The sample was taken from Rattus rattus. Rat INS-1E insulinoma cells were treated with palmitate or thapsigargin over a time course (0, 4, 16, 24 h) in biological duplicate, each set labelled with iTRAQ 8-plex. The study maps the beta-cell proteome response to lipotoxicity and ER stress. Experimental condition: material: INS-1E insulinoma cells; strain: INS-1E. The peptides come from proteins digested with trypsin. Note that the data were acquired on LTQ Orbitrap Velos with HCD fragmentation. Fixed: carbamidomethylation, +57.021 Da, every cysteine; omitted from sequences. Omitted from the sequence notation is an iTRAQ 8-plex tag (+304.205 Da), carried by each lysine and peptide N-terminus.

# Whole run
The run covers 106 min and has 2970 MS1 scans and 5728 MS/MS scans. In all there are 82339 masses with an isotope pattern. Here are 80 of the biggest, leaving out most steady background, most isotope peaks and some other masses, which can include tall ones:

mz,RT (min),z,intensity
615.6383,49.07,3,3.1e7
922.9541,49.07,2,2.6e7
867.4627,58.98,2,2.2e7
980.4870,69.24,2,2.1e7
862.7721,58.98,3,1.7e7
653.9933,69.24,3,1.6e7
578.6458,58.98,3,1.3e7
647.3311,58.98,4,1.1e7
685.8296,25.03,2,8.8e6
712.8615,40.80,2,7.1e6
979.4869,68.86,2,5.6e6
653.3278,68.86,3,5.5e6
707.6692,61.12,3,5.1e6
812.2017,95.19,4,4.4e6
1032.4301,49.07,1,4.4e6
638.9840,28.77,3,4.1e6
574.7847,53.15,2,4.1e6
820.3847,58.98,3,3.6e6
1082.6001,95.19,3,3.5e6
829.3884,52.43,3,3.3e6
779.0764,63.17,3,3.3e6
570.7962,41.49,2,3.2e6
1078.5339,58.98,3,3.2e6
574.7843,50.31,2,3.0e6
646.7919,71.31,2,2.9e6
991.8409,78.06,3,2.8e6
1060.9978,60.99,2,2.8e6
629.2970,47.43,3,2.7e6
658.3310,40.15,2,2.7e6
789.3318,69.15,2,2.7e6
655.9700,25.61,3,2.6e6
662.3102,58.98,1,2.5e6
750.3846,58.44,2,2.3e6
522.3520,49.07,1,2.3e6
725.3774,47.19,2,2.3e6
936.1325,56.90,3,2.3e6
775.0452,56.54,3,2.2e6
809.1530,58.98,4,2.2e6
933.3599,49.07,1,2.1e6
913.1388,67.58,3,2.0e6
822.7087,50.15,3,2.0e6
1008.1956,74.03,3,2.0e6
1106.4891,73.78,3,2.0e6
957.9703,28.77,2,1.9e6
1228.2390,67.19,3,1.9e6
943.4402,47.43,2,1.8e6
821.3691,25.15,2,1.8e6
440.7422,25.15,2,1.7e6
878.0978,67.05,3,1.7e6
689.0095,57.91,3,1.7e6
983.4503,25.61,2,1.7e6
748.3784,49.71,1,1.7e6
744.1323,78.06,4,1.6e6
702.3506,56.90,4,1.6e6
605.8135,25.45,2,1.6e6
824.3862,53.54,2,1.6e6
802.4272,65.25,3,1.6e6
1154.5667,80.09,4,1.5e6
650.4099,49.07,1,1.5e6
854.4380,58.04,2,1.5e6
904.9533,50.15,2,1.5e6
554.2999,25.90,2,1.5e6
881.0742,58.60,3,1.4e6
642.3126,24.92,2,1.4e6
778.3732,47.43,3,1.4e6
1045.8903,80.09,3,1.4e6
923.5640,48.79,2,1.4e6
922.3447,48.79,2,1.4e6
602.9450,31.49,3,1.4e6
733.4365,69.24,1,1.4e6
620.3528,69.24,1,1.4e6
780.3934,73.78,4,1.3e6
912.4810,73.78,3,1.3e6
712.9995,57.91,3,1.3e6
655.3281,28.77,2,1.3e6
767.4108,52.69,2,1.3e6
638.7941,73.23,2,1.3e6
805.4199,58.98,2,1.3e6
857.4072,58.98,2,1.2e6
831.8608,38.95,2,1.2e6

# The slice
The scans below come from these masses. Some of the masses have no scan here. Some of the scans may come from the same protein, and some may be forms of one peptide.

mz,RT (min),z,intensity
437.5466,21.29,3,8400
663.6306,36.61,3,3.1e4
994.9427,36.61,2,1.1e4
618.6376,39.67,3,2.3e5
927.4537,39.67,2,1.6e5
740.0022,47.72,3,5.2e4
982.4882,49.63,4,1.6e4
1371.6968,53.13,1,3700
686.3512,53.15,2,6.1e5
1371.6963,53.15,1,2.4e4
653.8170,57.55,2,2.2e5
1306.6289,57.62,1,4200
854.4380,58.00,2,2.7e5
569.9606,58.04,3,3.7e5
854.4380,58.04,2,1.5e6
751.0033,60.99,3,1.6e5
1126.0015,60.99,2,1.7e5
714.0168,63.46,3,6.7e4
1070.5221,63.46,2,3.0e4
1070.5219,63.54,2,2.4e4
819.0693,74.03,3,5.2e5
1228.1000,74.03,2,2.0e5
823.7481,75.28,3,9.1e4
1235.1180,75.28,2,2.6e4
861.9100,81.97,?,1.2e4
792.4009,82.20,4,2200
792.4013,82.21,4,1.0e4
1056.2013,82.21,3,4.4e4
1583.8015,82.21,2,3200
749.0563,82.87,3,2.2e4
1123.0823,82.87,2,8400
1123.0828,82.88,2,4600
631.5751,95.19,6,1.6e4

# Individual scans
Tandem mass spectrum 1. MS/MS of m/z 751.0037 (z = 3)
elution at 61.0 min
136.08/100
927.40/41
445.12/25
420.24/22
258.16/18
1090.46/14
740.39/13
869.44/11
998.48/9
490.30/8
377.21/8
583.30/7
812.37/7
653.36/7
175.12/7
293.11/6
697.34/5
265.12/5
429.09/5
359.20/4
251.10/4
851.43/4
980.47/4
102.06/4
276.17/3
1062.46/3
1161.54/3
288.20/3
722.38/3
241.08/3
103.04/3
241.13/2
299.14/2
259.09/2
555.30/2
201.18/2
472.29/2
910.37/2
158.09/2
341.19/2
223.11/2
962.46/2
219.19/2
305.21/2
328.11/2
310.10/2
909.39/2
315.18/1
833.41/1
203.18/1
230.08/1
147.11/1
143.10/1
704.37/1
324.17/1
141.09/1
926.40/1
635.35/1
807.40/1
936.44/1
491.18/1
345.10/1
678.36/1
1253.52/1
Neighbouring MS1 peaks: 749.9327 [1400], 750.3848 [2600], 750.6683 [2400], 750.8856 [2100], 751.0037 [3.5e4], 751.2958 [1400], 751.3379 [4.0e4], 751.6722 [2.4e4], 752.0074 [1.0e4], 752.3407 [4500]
Peak labels: imm. E at 102.06; imm. Y at 136.08; y1-17 at 158.09; y1 at 175.12; internal-SY-28 at 223.11; internal-ND at 230.08; internal-EE-18 at 241.08; internal-SY at 251.10; y2-18 at 258.16; internal-EE at 259.09; internal-YE-28 at 265.12; y2 at 276.17; internal-YE at 293.11; whole tag at 305.21; internal-NDD at 345.10; y3-18 at 359.20; y3 at 377.21; b1 at 420.24; y4-18 at 472.29; y4 at 490.30; a2 at 555.30; b2 at 583.30; y5-18 at 635.35; y5 at 653.36; b3 at 697.34; y6-18 at 722.38; y6 at 740.39; b4 at 812.37; y7-18 at 851.43; y7 at 869.44; b5-18 at 909.39; b5-17 at 910.37; b5 at 927.40; y8-18 at 980.47; y8 at 998.48; a6 at 1062.46; b6 at 1090.46; y9 at 1161.54; b7 at 1253.52
Ranking: {"DYNDDYYEESYLTTR": "secure, 99%"}

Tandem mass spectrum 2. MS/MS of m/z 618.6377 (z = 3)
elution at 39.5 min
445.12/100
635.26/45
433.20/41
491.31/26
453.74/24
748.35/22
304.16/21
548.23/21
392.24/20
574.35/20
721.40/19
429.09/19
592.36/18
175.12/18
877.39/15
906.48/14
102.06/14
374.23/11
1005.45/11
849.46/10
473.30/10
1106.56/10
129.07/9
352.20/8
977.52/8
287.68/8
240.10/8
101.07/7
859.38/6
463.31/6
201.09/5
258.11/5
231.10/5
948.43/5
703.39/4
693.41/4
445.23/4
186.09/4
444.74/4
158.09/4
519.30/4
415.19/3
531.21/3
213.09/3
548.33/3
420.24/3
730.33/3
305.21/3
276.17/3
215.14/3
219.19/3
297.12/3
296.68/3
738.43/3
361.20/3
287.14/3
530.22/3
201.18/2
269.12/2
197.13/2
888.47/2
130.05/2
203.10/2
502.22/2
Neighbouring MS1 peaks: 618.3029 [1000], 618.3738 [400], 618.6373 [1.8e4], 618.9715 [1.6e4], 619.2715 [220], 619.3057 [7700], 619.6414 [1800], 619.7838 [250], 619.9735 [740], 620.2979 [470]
Peak labels: imm. Q at 101.07; imm. E at 102.06; internal-GA at 129.07; y1-17 at 158.09; y1 at 175.12; internal-QG at 186.09; internal-AE at 201.09; internal-TE-28 at 203.10; internal-TE-18 at 213.09; internal-TE at 231.10; internal-EQ-18 at 240.10; internal-EQ at 258.11; y2-17 at 287.14; y2 at 304.16; whole tag at 305.21; b1 at 392.24; y3-18 at 415.19; y3 at 433.20; a2 at 463.31; b2-18 at 473.30; b2 at 491.31; y4-18 at 530.22; y4-17 at 531.21; y4 at 548.23; b3-18 at 574.35; b3 at 592.36; y5 at 635.26; a4 at 693.41; b4-18 at 703.39; b4 at 721.40; y6-18 at 730.33; y6 at 748.35; b5 at 849.46; y7-18 at 859.38; y7 at 877.39; b6-18 at 888.47; b6 at 906.48; y8 at 948.43; b7 at 977.52; y9 at 1005.45; b8 at 1106.56
Ranking: {"SVTEQGAELSN[Deamidated]EER": "secure, 99%"}

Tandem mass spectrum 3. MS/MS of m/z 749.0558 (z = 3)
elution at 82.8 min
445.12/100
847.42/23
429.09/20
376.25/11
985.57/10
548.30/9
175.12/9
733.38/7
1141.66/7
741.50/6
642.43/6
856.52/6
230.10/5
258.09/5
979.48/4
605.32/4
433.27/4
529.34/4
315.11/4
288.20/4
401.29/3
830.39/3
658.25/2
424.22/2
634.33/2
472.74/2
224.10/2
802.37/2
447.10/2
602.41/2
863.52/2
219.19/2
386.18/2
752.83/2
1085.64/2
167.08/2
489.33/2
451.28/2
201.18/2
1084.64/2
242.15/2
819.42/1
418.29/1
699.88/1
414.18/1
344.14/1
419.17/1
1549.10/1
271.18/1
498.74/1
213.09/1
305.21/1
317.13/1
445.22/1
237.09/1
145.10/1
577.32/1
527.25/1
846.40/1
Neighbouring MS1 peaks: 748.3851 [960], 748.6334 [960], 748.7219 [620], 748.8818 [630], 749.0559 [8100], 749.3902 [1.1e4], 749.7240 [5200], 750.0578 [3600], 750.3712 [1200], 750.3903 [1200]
Peak labels: y1 at 175.12; y2-17 at 271.18; y2 at 288.20; whole tag at 305.21; internal-PCG at 315.11; internal-CGV at 317.13; internal-VED at 344.14; b1 at 376.25; y3 at 401.29; internal-PCGV at 414.18; b2 at 433.27; y4 at 529.34; b3 at 548.30; a4 at 577.32; b4 at 605.32; y5 at 642.43; internal-PCGVED at 658.25; y12^2+ at 699.88; b5 at 733.38; y6 at 741.50; a6 at 819.42; b6-17 at 830.39; b6 at 847.42; y7 at 856.52; y8 at 985.57; y9 at 1084.64; y9 isotope at 1085.64; y10 at 1141.66
Ranking: {"AGN[Deamidated]GQNPCGVEDVLQLLR": "secure, 99%"}

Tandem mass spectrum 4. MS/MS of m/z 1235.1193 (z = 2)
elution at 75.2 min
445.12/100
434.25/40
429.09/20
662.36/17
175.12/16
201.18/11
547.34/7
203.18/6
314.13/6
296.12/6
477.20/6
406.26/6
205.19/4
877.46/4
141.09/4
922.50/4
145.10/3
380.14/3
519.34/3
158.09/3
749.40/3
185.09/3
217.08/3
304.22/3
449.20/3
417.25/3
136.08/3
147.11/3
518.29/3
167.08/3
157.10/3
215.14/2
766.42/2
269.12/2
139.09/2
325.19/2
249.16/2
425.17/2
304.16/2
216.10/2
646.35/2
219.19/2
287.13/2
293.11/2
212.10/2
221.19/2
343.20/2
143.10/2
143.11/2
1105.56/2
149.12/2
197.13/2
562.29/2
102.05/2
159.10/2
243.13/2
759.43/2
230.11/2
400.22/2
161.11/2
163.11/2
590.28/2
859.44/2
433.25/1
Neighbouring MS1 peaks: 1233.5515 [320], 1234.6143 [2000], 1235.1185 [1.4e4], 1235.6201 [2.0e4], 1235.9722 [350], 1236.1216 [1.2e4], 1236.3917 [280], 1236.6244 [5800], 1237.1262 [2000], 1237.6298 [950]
Peak labels: imm. E at 102.05; imm. Y at 136.08; y1-17 at 158.09; y1 at 175.12; y2-17 at 287.13; internal-EPS-18 at 296.12; y2 at 304.16; internal-EPS at 314.13; internal-IQT-18 at 325.19; internal-IQT at 343.20; internal-SEY at 380.14; y3-17 at 400.22; a1 at 406.26; y3 at 417.25; b1 at 434.25; internal-PSEY at 477.20; y4 at 518.29; a2 at 519.34; b2 at 547.34; internal-PSEYI at 590.28; y5 at 646.35; b3 at 662.36; b4 at 749.40; y6 at 759.43; b5-18 at 859.44; b5 at 877.46; y7 at 922.50; b7 at 1105.56
Ranking: {"ELDSQLDEPSEYIQTLER": "secure, 99%"}

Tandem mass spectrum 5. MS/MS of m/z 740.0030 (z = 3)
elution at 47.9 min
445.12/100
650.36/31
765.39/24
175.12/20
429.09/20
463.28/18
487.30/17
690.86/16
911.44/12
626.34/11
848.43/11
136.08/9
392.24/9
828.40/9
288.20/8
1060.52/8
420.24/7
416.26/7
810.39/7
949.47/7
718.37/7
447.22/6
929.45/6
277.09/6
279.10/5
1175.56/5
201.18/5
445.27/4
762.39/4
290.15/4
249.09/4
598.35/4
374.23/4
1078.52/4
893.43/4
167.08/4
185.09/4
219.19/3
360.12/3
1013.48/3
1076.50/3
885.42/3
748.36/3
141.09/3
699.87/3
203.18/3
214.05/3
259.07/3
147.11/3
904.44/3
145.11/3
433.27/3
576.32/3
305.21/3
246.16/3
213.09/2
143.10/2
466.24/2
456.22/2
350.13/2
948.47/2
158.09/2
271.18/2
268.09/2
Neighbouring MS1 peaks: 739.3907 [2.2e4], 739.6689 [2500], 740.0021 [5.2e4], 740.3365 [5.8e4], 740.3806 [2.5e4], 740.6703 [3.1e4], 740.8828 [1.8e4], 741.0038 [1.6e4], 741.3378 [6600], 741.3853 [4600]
Peak labels: nothing assigned
Ranking: no peptide assigned

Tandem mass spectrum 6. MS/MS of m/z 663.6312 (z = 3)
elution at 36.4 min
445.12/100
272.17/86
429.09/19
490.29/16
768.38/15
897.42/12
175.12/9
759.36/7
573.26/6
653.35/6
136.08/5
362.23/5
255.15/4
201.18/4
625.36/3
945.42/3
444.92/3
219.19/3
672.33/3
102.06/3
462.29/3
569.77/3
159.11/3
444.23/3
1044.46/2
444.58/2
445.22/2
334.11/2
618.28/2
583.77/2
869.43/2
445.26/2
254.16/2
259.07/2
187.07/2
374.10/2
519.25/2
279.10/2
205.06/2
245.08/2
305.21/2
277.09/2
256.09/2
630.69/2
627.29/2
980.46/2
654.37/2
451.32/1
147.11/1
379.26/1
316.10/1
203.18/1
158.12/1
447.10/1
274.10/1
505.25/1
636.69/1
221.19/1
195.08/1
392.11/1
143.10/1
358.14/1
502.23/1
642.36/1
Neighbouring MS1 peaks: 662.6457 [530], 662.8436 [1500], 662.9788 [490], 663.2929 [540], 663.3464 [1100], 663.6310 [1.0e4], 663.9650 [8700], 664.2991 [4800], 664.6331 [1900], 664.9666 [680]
Peak labels: imm. E at 102.06; imm. Y at 136.08; y1 at 175.12; internal-GE at 187.07; internal-M[Oxidation]G at 205.06; internal-DE at 245.08; y2-18 at 254.16; y2-17 at 255.15; internal-GES-18 at 256.09; internal-EM[Oxidation]-18 at 259.07; y2 at 272.17; internal-GES at 274.10; internal-EM[Oxidation] at 277.09; internal-YD at 279.10; whole tag at 305.21; internal-EM[Oxidation]G-18 at 316.10; internal-EM[Oxidation]G at 334.11; b1 at 362.23; internal-DEM[Oxidation]-18 at 374.10; internal-DEM[Oxidation] at 392.11; a2 at 462.29; b2 at 490.29; y4 at 502.23; y5 at 573.26; a3 at 625.36; b3 at 653.35; y6 at 672.33; y7 at 759.36; b4 at 768.38; a5 at 869.43; b5 at 897.42; y9 at 945.42; b6-64 at 980.46; b6 at 1044.46
Ranking: {"GQYDEM[Oxidation]GESVADDPR": "secure, 99%"}

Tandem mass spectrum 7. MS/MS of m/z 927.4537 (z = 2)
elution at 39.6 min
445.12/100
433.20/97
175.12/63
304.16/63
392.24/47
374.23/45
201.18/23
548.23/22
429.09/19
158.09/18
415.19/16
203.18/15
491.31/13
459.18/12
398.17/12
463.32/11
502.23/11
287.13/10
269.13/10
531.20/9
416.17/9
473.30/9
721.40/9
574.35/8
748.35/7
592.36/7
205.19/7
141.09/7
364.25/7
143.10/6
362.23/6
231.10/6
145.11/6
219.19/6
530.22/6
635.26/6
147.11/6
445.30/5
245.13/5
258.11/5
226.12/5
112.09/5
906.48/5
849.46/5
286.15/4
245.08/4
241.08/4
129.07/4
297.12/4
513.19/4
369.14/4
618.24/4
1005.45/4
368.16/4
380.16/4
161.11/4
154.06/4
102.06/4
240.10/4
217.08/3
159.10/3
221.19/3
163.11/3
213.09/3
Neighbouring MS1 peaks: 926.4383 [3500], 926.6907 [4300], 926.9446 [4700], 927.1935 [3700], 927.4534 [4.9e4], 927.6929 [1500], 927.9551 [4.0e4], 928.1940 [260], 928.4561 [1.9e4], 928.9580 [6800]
The same neutral mass as scan 2, in a different charge state and at about the same time. The peaks in common include that scan's b6, y1, y2, y3, y4, y5, y6 and y9.
Peak labels: imm. E at 102.06; imm. R-17 at 112.09; internal-GA at 129.07; y1-17 at 158.09; y1 at 175.12; internal-TE-18 at 213.09; internal-N[Deamidated]E-28 at 217.08; internal-TE at 231.10; internal-EQ-18 at 240.10; internal-N[Deamidated]E at 245.08; internal-EQ at 258.11; y2-18 at 286.15; y2-17 at 287.13; y2 at 304.16; a1 at 364.25; b1 at 392.24; y3-18 at 415.19; y3-17 at 416.17; y3 at 433.20; a2 at 463.32; b2-18 at 473.30; b2 at 491.31; y4-18 at 530.22; y4-17 at 531.20; y4 at 548.23; b3-18 at 574.35; b3 at 592.36; y5-17 at 618.24; y5 at 635.26; b4 at 721.40; y6 at 748.35; b5 at 849.46; b6 at 906.48; y9 at 1005.45
Ranking: {"SVTEQGAELSN[Deamidated]EER": "secure, 99%"}

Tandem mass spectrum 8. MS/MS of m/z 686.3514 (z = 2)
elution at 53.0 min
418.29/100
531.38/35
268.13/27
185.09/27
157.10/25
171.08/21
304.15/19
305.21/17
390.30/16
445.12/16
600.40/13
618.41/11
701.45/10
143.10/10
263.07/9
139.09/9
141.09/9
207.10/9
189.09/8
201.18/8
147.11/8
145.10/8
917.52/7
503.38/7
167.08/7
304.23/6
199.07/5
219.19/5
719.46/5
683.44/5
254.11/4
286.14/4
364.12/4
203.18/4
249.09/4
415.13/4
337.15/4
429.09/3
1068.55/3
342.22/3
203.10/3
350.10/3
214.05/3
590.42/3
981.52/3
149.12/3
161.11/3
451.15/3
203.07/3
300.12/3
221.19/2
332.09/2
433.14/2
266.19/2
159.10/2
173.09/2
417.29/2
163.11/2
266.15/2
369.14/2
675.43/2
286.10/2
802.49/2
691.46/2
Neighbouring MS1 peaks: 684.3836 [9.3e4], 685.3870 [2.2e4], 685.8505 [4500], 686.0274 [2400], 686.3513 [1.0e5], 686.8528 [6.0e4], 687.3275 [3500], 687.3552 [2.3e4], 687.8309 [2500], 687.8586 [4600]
Peak labels: internal-SP-28 at 157.10; internal-SP-18 at 167.08; internal-SP at 185.09; y2-18 at 189.09; internal-DS at 203.07; y2 at 207.10; internal-TM[Oxidation] at 249.09; internal-M[Oxidation]D at 263.07; y3-18 at 286.14; internal-DSP at 300.12; y3 at 304.15; whole tag at 305.21; internal-M[Oxidation]DS-18 at 332.09; internal-M[Oxidation]DS at 350.10; internal-TM[Oxidation]D at 364.12; a1 at 390.30; b1 at 418.29; internal-STM[Oxidation]D at 451.15; a2 at 503.38; b2 at 531.38; a3 at 590.42; b3-18 at 600.40; b3 at 618.41; a4 at 691.46; b4-18 at 701.45; b4 at 719.46; b5-64 at 802.49; b6-64 at 917.52; b6 at 981.52; b7 at 1068.55
Ranking: {"ILSTM[Oxidation]DSPST": "secure, 99%"}

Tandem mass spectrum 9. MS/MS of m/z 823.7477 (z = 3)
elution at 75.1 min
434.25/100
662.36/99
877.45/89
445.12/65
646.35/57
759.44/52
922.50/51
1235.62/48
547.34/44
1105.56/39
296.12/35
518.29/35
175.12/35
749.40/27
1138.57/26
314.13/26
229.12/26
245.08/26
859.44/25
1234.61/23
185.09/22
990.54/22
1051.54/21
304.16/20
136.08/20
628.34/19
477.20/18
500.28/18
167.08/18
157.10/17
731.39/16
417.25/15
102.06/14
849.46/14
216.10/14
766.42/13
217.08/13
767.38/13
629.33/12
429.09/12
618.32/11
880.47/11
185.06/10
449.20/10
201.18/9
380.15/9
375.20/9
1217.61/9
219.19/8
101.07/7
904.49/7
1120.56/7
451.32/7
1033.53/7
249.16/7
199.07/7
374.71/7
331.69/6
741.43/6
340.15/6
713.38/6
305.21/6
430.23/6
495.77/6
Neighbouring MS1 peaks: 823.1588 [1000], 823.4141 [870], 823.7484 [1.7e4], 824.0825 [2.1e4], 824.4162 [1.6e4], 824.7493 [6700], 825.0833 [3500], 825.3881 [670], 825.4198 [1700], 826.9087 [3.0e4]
The same neutral mass as scan 4, in a different charge state and at about the same time. Recurring here: scan 4's b7, y1, y2, y3, y4, y5, y6 and y7.
Peak labels: imm. Q at 101.07; imm. E at 102.06; imm. Y at 136.08; internal-PS-28 at 157.10; internal-PS-18 at 167.08; y1 at 175.12; internal-PS at 185.09; internal-SE-18 at 199.07; internal-SQ at 216.10; internal-SE at 217.08; internal-LD at 229.12; internal-DE at 245.08; internal-EPS-18 at 296.12; y2 at 304.16; whole tag at 305.21; internal-EPS at 314.13; internal-SEY at 380.15; y3 at 417.25; b1 at 434.25; internal-PSEY at 477.20; y4-18 at 500.28; y4 at 518.29; b2 at 547.34; y10^2+ at 618.32; y5-18 at 628.34; y5-17 at 629.33; y5 at 646.35; b3 at 662.36; b4-18 at 731.39; y6-18 at 741.43; b4 at 749.40; y6 at 759.44; a5 at 849.46; b5-18 at 859.44; b5 at 877.45; y7-18 at 904.49; y7 at 922.50; b6 at 990.54; y8-18 at 1033.53; y8 at 1051.54; b7 at 1105.56; y9-18 at 1120.56; y9 at 1138.57; b8 at 1234.61; y10 at 1235.62
Ranking: {"ELDSQLDEPSEYIQTLER": "secure, 99%"}

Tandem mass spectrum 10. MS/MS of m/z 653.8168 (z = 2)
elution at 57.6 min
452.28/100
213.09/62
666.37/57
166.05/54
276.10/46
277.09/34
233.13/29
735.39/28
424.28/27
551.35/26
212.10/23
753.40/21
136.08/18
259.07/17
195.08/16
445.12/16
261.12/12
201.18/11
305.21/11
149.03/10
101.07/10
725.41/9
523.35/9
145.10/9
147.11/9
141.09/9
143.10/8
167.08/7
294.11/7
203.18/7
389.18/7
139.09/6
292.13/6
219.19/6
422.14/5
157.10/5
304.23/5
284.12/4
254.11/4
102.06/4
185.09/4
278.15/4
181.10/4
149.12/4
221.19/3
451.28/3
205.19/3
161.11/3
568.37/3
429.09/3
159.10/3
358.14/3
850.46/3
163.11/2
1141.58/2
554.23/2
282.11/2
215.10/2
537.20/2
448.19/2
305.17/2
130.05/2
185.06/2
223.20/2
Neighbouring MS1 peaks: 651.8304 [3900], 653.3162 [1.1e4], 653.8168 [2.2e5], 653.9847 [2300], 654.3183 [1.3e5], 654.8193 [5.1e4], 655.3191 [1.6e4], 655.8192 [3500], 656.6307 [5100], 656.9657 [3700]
Peak labels: imm. Q at 101.07; y1-64 at 102.06; imm. Y at 136.08; internal-SP-28 at 157.10; y1 at 166.05; internal-SP-18 at 167.08; internal-SP at 185.09; internal-VD at 215.10; internal-PY-28 at 233.13; internal-PY at 261.12; y2-18 at 276.10; y2-17 at 277.09; internal-YQ at 292.13; y2 at 294.11; whole tag at 305.21; internal-PYQ at 389.18; a1 at 424.28; b1 at 452.28; a2 at 523.35; y4-17 at 537.20; b2 at 551.35; y4 at 554.23; b3 at 666.37; a4 at 725.41; b4-18 at 735.39; b4 at 753.40; b5 at 850.46; b7 at 1141.58
Ranking: {"FVDSPYQM[Oxidation]": "secure, 99%"}

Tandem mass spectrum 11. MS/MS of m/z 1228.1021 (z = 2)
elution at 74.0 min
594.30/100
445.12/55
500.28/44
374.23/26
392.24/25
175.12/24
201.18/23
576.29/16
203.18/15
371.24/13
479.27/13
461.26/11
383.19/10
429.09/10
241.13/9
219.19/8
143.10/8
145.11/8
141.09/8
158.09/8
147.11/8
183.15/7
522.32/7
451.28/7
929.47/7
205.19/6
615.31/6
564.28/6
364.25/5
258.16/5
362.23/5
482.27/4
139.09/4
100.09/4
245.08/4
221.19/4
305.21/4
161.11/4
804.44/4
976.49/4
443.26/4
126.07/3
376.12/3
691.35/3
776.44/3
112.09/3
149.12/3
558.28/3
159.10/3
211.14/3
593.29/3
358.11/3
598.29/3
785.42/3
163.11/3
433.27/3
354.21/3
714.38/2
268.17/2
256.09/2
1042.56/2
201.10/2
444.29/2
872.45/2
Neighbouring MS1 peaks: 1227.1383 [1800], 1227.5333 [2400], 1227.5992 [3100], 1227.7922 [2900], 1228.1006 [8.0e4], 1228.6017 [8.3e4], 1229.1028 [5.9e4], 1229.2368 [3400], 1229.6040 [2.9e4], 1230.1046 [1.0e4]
Peak labels: imm. R-17 at 112.09; y1-17 at 158.09; y1 at 175.12; y2-64 at 258.16; internal-PLG at 268.17; whole tag at 305.21; a1 at 364.25; y3-64 at 371.24; internal-DPLG at 383.19; b1 at 392.24; a2 at 451.28; b2-18 at 461.26; b2 at 479.27; y4-64 at 500.28; y4 at 564.28; b3-18 at 576.29; b3 at 594.30; y5-64 at 615.31; b4 at 691.35; y6-64 at 714.38; a5 at 776.44; y7-64 at 785.42; b5 at 804.44; y8-64 at 872.45; y9-64 at 929.47; b7 at 976.49; y10-64 at 1042.56
Ranking: {"SSDPLGDTASNLGSAVDELM[Oxidation]R": "probable, 90%"}

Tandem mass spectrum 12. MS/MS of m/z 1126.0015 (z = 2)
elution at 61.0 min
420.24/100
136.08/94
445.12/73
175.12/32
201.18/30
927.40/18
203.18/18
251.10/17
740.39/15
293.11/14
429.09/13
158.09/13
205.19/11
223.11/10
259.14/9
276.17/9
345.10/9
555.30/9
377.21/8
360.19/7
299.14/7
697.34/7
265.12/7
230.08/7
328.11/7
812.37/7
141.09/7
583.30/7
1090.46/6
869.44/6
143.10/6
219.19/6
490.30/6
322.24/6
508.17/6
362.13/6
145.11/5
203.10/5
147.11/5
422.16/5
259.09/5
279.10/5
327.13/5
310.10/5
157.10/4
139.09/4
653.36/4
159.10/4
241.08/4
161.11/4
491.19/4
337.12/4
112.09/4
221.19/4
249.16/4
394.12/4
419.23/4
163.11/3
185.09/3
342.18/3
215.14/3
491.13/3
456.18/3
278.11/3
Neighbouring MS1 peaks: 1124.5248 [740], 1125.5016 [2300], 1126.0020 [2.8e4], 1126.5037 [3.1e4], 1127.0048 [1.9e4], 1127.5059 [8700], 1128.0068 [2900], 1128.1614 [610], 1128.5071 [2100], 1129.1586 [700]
The same neutral mass as scan 1, in a different charge state and at about the same time. The peaks in common include that scan's b6, y1, y2, y3, y4, y5, y6 and y7.
Peak labels: imm. R-17 at 112.09; imm. Y at 136.08; y1-17 at 158.09; y1 at 175.12; internal-TT-18 at 185.09; internal-TT at 203.10; internal-LT at 215.14; internal-SY-28 at 223.11; internal-ND at 230.08; internal-EE-18 at 241.08; internal-SY at 251.10; internal-EE at 259.09; y2-17 at 259.14; internal-YE-28 at 265.12; y2 at 276.17; internal-YN at 278.11; internal-DY at 279.10; internal-YE at 293.11; internal-YY-28 at 299.14; internal-YY at 327.13; internal-NDD at 345.10; y3-17 at 360.19; y3 at 377.21; internal-DDY at 394.12; b1 at 420.24; internal-YEE at 422.16; internal-YYE at 456.18; y4 at 490.30; internal-YNDD at 508.17; a2 at 555.30; b2 at 583.30; y5 at 653.36; b3 at 697.34; y6 at 740.39; b4 at 812.37; y7 at 869.44; b5 at 927.40; b6 at 1090.46
Ranking: {"DYNDDYYEESYLTTR": "secure, 99%"}

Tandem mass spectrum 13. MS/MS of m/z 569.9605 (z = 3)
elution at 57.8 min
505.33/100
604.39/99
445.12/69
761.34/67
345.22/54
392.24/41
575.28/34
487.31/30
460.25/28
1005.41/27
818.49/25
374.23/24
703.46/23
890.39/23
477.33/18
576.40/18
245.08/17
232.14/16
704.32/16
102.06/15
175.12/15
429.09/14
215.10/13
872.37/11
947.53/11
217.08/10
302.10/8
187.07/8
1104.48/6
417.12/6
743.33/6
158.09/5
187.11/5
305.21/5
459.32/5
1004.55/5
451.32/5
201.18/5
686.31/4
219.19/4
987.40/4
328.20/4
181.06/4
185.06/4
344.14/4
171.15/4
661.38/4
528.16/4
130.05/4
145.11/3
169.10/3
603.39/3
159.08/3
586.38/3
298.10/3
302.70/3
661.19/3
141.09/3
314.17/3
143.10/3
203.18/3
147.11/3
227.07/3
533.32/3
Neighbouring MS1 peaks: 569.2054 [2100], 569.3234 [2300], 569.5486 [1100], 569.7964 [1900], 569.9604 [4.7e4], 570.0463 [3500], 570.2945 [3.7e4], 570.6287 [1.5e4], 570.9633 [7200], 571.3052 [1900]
Peak labels: imm. E at 102.06; y1-17 at 158.09; internal-EG-28 at 159.08; y1 at 175.12; internal-EG at 187.07; internal-VD-28 at 187.11; internal-VD at 215.10; internal-DE-28 at 217.08; internal-DE-18 at 227.07; y2 at 232.14; internal-DE at 245.08; internal-DEG at 302.10; whole tag at 305.21; internal-VVD at 314.17; y3-17 at 328.20; internal-VDE at 344.14; y3 at 345.22; b1 at 392.24; internal-GEDD at 417.12; y4 at 460.25; a2 at 477.33; b2-18 at 487.31; b2 at 505.33; y5 at 575.28; a3 at 576.40; b3-18 at 586.38; b3 at 604.39; y6-18 at 686.31; b4 at 703.46; y6 at 704.32; y7-18 at 743.33; y7 at 761.34; b5 at 818.49; y8-18 at 872.37; y8 at 890.39; b6 at 947.53; y9-18 at 987.40; b7 at 1004.55; y9 at 1005.41; y10 at 1104.48
Ranking: {"SLVVDEGEDDLGR": "secure, 99%"}

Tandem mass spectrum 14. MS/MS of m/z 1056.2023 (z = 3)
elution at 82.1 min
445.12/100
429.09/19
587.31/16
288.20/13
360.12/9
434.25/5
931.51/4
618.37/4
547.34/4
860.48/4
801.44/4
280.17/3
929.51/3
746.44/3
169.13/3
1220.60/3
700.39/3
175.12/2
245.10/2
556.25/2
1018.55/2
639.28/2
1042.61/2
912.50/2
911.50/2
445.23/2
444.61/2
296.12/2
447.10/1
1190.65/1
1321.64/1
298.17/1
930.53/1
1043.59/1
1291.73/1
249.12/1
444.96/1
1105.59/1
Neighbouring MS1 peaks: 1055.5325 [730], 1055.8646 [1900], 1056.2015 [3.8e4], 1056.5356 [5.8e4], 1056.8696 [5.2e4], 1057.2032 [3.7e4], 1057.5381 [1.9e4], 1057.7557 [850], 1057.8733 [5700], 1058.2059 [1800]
Peak labels: y1 at 175.12; internal-PVT-18 at 280.17; y2 at 288.20; internal-PVT at 298.17; internal-PM[Oxidation]D at 360.12; b1 at 434.25; b2 at 547.34; internal-PM[Oxidation]DPV at 556.25; y5 at 587.31; b3 at 618.37; y6 at 700.39; b4 at 746.44; y7 at 801.44; b5 at 860.48; y8-18 at 911.50; y8-18 isotope at 912.50; y8 at 929.51; b6 at 931.51; b7 at 1018.55; b8 at 1105.59; b9 at 1220.60; b10 at 1321.64
Ranking: {"ELAQNASSDTPM[Oxidation]DPVTFIQTLPSDLR": "secure, 99%"}

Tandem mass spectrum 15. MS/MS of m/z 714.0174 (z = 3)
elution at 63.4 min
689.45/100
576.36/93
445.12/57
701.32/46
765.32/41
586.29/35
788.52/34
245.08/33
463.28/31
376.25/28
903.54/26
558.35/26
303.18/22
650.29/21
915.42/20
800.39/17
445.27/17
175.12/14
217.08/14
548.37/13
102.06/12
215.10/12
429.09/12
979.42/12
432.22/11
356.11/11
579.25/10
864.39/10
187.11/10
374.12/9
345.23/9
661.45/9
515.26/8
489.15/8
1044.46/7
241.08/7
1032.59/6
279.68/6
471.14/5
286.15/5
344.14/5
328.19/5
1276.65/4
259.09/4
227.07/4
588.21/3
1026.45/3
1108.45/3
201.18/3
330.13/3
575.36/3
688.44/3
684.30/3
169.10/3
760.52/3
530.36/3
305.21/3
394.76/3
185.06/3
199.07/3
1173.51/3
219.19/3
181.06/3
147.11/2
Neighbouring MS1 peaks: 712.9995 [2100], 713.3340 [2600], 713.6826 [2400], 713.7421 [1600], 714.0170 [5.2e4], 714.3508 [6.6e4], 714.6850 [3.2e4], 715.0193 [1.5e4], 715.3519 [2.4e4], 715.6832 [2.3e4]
Peak labels: imm. E at 102.06; y1 at 175.12; internal-VD-28 at 187.11; internal-VD at 215.10; internal-DE-28 at 217.08; internal-DE-18 at 227.07; internal-EE-18 at 241.08; internal-DE at 245.08; internal-EE at 259.09; y2-17 at 286.15; y2 at 303.18; whole tag at 305.21; internal-LVD at 328.19; internal-DVD at 330.13; internal-VDE at 344.14; internal-DEE-18 at 356.11; internal-DEE at 374.12; b1 at 376.25; y3 at 432.22; b2-18 at 445.27; b2 at 463.28; internal-DEED at 489.15; y4-64 at 515.26; a3 at 548.37; b3-18 at 558.35; b3 at 576.36; y4 at 579.25; y5-64 at 586.29; y5 at 650.29; a4 at 661.45; b4 at 689.45; y6-64 at 701.32; a5 at 760.52; y6 at 765.32; b5 at 788.52; y7-64 at 800.39; y7 at 864.39; b6 at 903.54; y8-64 at 915.42; y8 at 979.42; b7 at 1032.59; y9-64 at 1044.46; y9 at 1108.45; y10-64 at 1173.51; b9 at 1276.65
Ranking: {"ASLLVDEEDVDAM[Oxidation]EQR": "secure, 99%"}

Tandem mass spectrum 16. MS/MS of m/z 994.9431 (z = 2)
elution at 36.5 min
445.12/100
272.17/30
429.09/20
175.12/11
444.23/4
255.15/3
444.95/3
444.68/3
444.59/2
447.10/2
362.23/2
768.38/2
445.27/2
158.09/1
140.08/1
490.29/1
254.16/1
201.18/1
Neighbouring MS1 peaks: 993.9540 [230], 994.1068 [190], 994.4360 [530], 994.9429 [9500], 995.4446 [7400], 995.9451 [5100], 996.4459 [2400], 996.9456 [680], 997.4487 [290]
The same neutral mass as scan 6, at another charge and at about the same time. Shared peaks include scan 6's b1, b2, b4, y1 and y2.
Peak labels: y1-17 at 158.09; y1 at 175.12; y2-18 at 254.16; y2-17 at 255.15; y2 at 272.17; b1 at 362.23; b2 at 490.29; b4 at 768.38
Ranking: {"GQYDEM[Oxidation]GESVADDPR": "probable, 90%"}

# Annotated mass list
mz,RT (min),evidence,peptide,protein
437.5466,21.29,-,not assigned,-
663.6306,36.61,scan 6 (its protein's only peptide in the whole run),GQYDEM[Oxidation]GESVADDPR,Pclo (rests on one peptide)
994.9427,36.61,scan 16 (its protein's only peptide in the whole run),GQYDEM[Oxidation]GESVADDPR,Pclo (rests on one peptide)
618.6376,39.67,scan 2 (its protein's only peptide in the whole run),SVTEQGAELSN[Deamidated]EER,Ywhaz (rests on one peptide)
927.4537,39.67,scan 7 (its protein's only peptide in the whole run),SVTEQGAELSN[Deamidated]EER,Ywhaz (rests on one peptide)
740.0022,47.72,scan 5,not assigned,-
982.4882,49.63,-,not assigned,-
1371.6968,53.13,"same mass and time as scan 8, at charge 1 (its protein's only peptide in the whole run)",ILSTM[Oxidation]DSPST,Acaca (rests on one peptide)
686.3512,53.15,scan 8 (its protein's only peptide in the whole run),ILSTM[Oxidation]DSPST,Acaca (rests on one peptide)
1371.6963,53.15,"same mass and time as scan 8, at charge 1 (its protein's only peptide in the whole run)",ILSTM[Oxidation]DSPST,Acaca (rests on one peptide)
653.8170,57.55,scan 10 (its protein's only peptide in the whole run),FVDSPYQM[Oxidation],Fam234b (rests on one peptide)
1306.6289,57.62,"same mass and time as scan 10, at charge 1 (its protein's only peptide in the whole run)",FVDSPYQM[Oxidation],Fam234b (rests on one peptide)
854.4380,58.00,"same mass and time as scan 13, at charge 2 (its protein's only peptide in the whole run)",SLVVDEGEDDLGR,Ccs (rests on one peptide)
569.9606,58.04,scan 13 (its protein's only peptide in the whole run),SLVVDEGEDDLGR,Ccs (rests on one peptide)
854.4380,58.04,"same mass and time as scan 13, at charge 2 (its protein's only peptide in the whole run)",SLVVDEGEDDLGR,Ccs (rests on one peptide)
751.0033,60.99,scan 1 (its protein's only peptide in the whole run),DYNDDYYEESYLTTR,Emd (rests on one peptide)
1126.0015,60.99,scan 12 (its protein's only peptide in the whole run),DYNDDYYEESYLTTR,Emd (rests on one peptide)
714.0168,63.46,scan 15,ASLLVDEEDVDAM[Oxidation]EQR,Nup98
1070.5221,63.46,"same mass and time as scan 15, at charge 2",ASLLVDEEDVDAM[Oxidation]EQR,Nup98
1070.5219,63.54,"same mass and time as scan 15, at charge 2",ASLLVDEEDVDAM[Oxidation]EQR,Nup98
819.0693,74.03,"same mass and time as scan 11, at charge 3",SSDPLGDTASNLGSAVDELM[Oxidation]R,Huwe1
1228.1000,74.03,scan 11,SSDPLGDTASNLGSAVDELM[Oxidation]R,Huwe1
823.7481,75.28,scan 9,ELDSQLDEPSEYIQTLER,Nup98
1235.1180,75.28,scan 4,ELDSQLDEPSEYIQTLER,Nup98
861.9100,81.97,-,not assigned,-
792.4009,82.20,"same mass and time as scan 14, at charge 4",ELAQNASSDTPM[Oxidation]DPVTFIQTLPSDLR,Huwe1
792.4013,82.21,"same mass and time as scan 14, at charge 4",ELAQNASSDTPM[Oxidation]DPVTFIQTLPSDLR,Huwe1
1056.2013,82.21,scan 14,ELAQNASSDTPM[Oxidation]DPVTFIQTLPSDLR,Huwe1
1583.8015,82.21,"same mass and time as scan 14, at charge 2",ELAQNASSDTPM[Oxidation]DPVTFIQTLPSDLR,Huwe1
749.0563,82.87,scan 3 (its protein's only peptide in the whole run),AGN[Deamidated]GQNPCGVEDVLQLLR,Hectd1 (rests on one peptide)
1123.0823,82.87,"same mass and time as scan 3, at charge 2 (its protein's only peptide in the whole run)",AGN[Deamidated]GQNPCGVEDVLQLLR,Hectd1 (rests on one peptide)
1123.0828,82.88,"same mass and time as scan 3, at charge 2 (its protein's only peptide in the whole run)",AGN[Deamidated]GQNPCGVEDVLQLLR,Hectd1 (rests on one peptide)
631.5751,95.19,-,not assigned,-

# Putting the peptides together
- Scans 4, 9 and 15: 2 peptides of Nuclear pore complex protein Nup98-Nup96 (Nup98, P49793, Rattus norvegicus). These scans cover residues 996-1011 and 1284-1301 of its 1816 residues.
- Scans 11 and 14: 2 peptides of E3 ubiquitin-protein ligase HUWE1 (Huwe1, P51593, Rattus norvegicus). These scans cover residues 724-744 and 3122-3147 of its 4454 residues.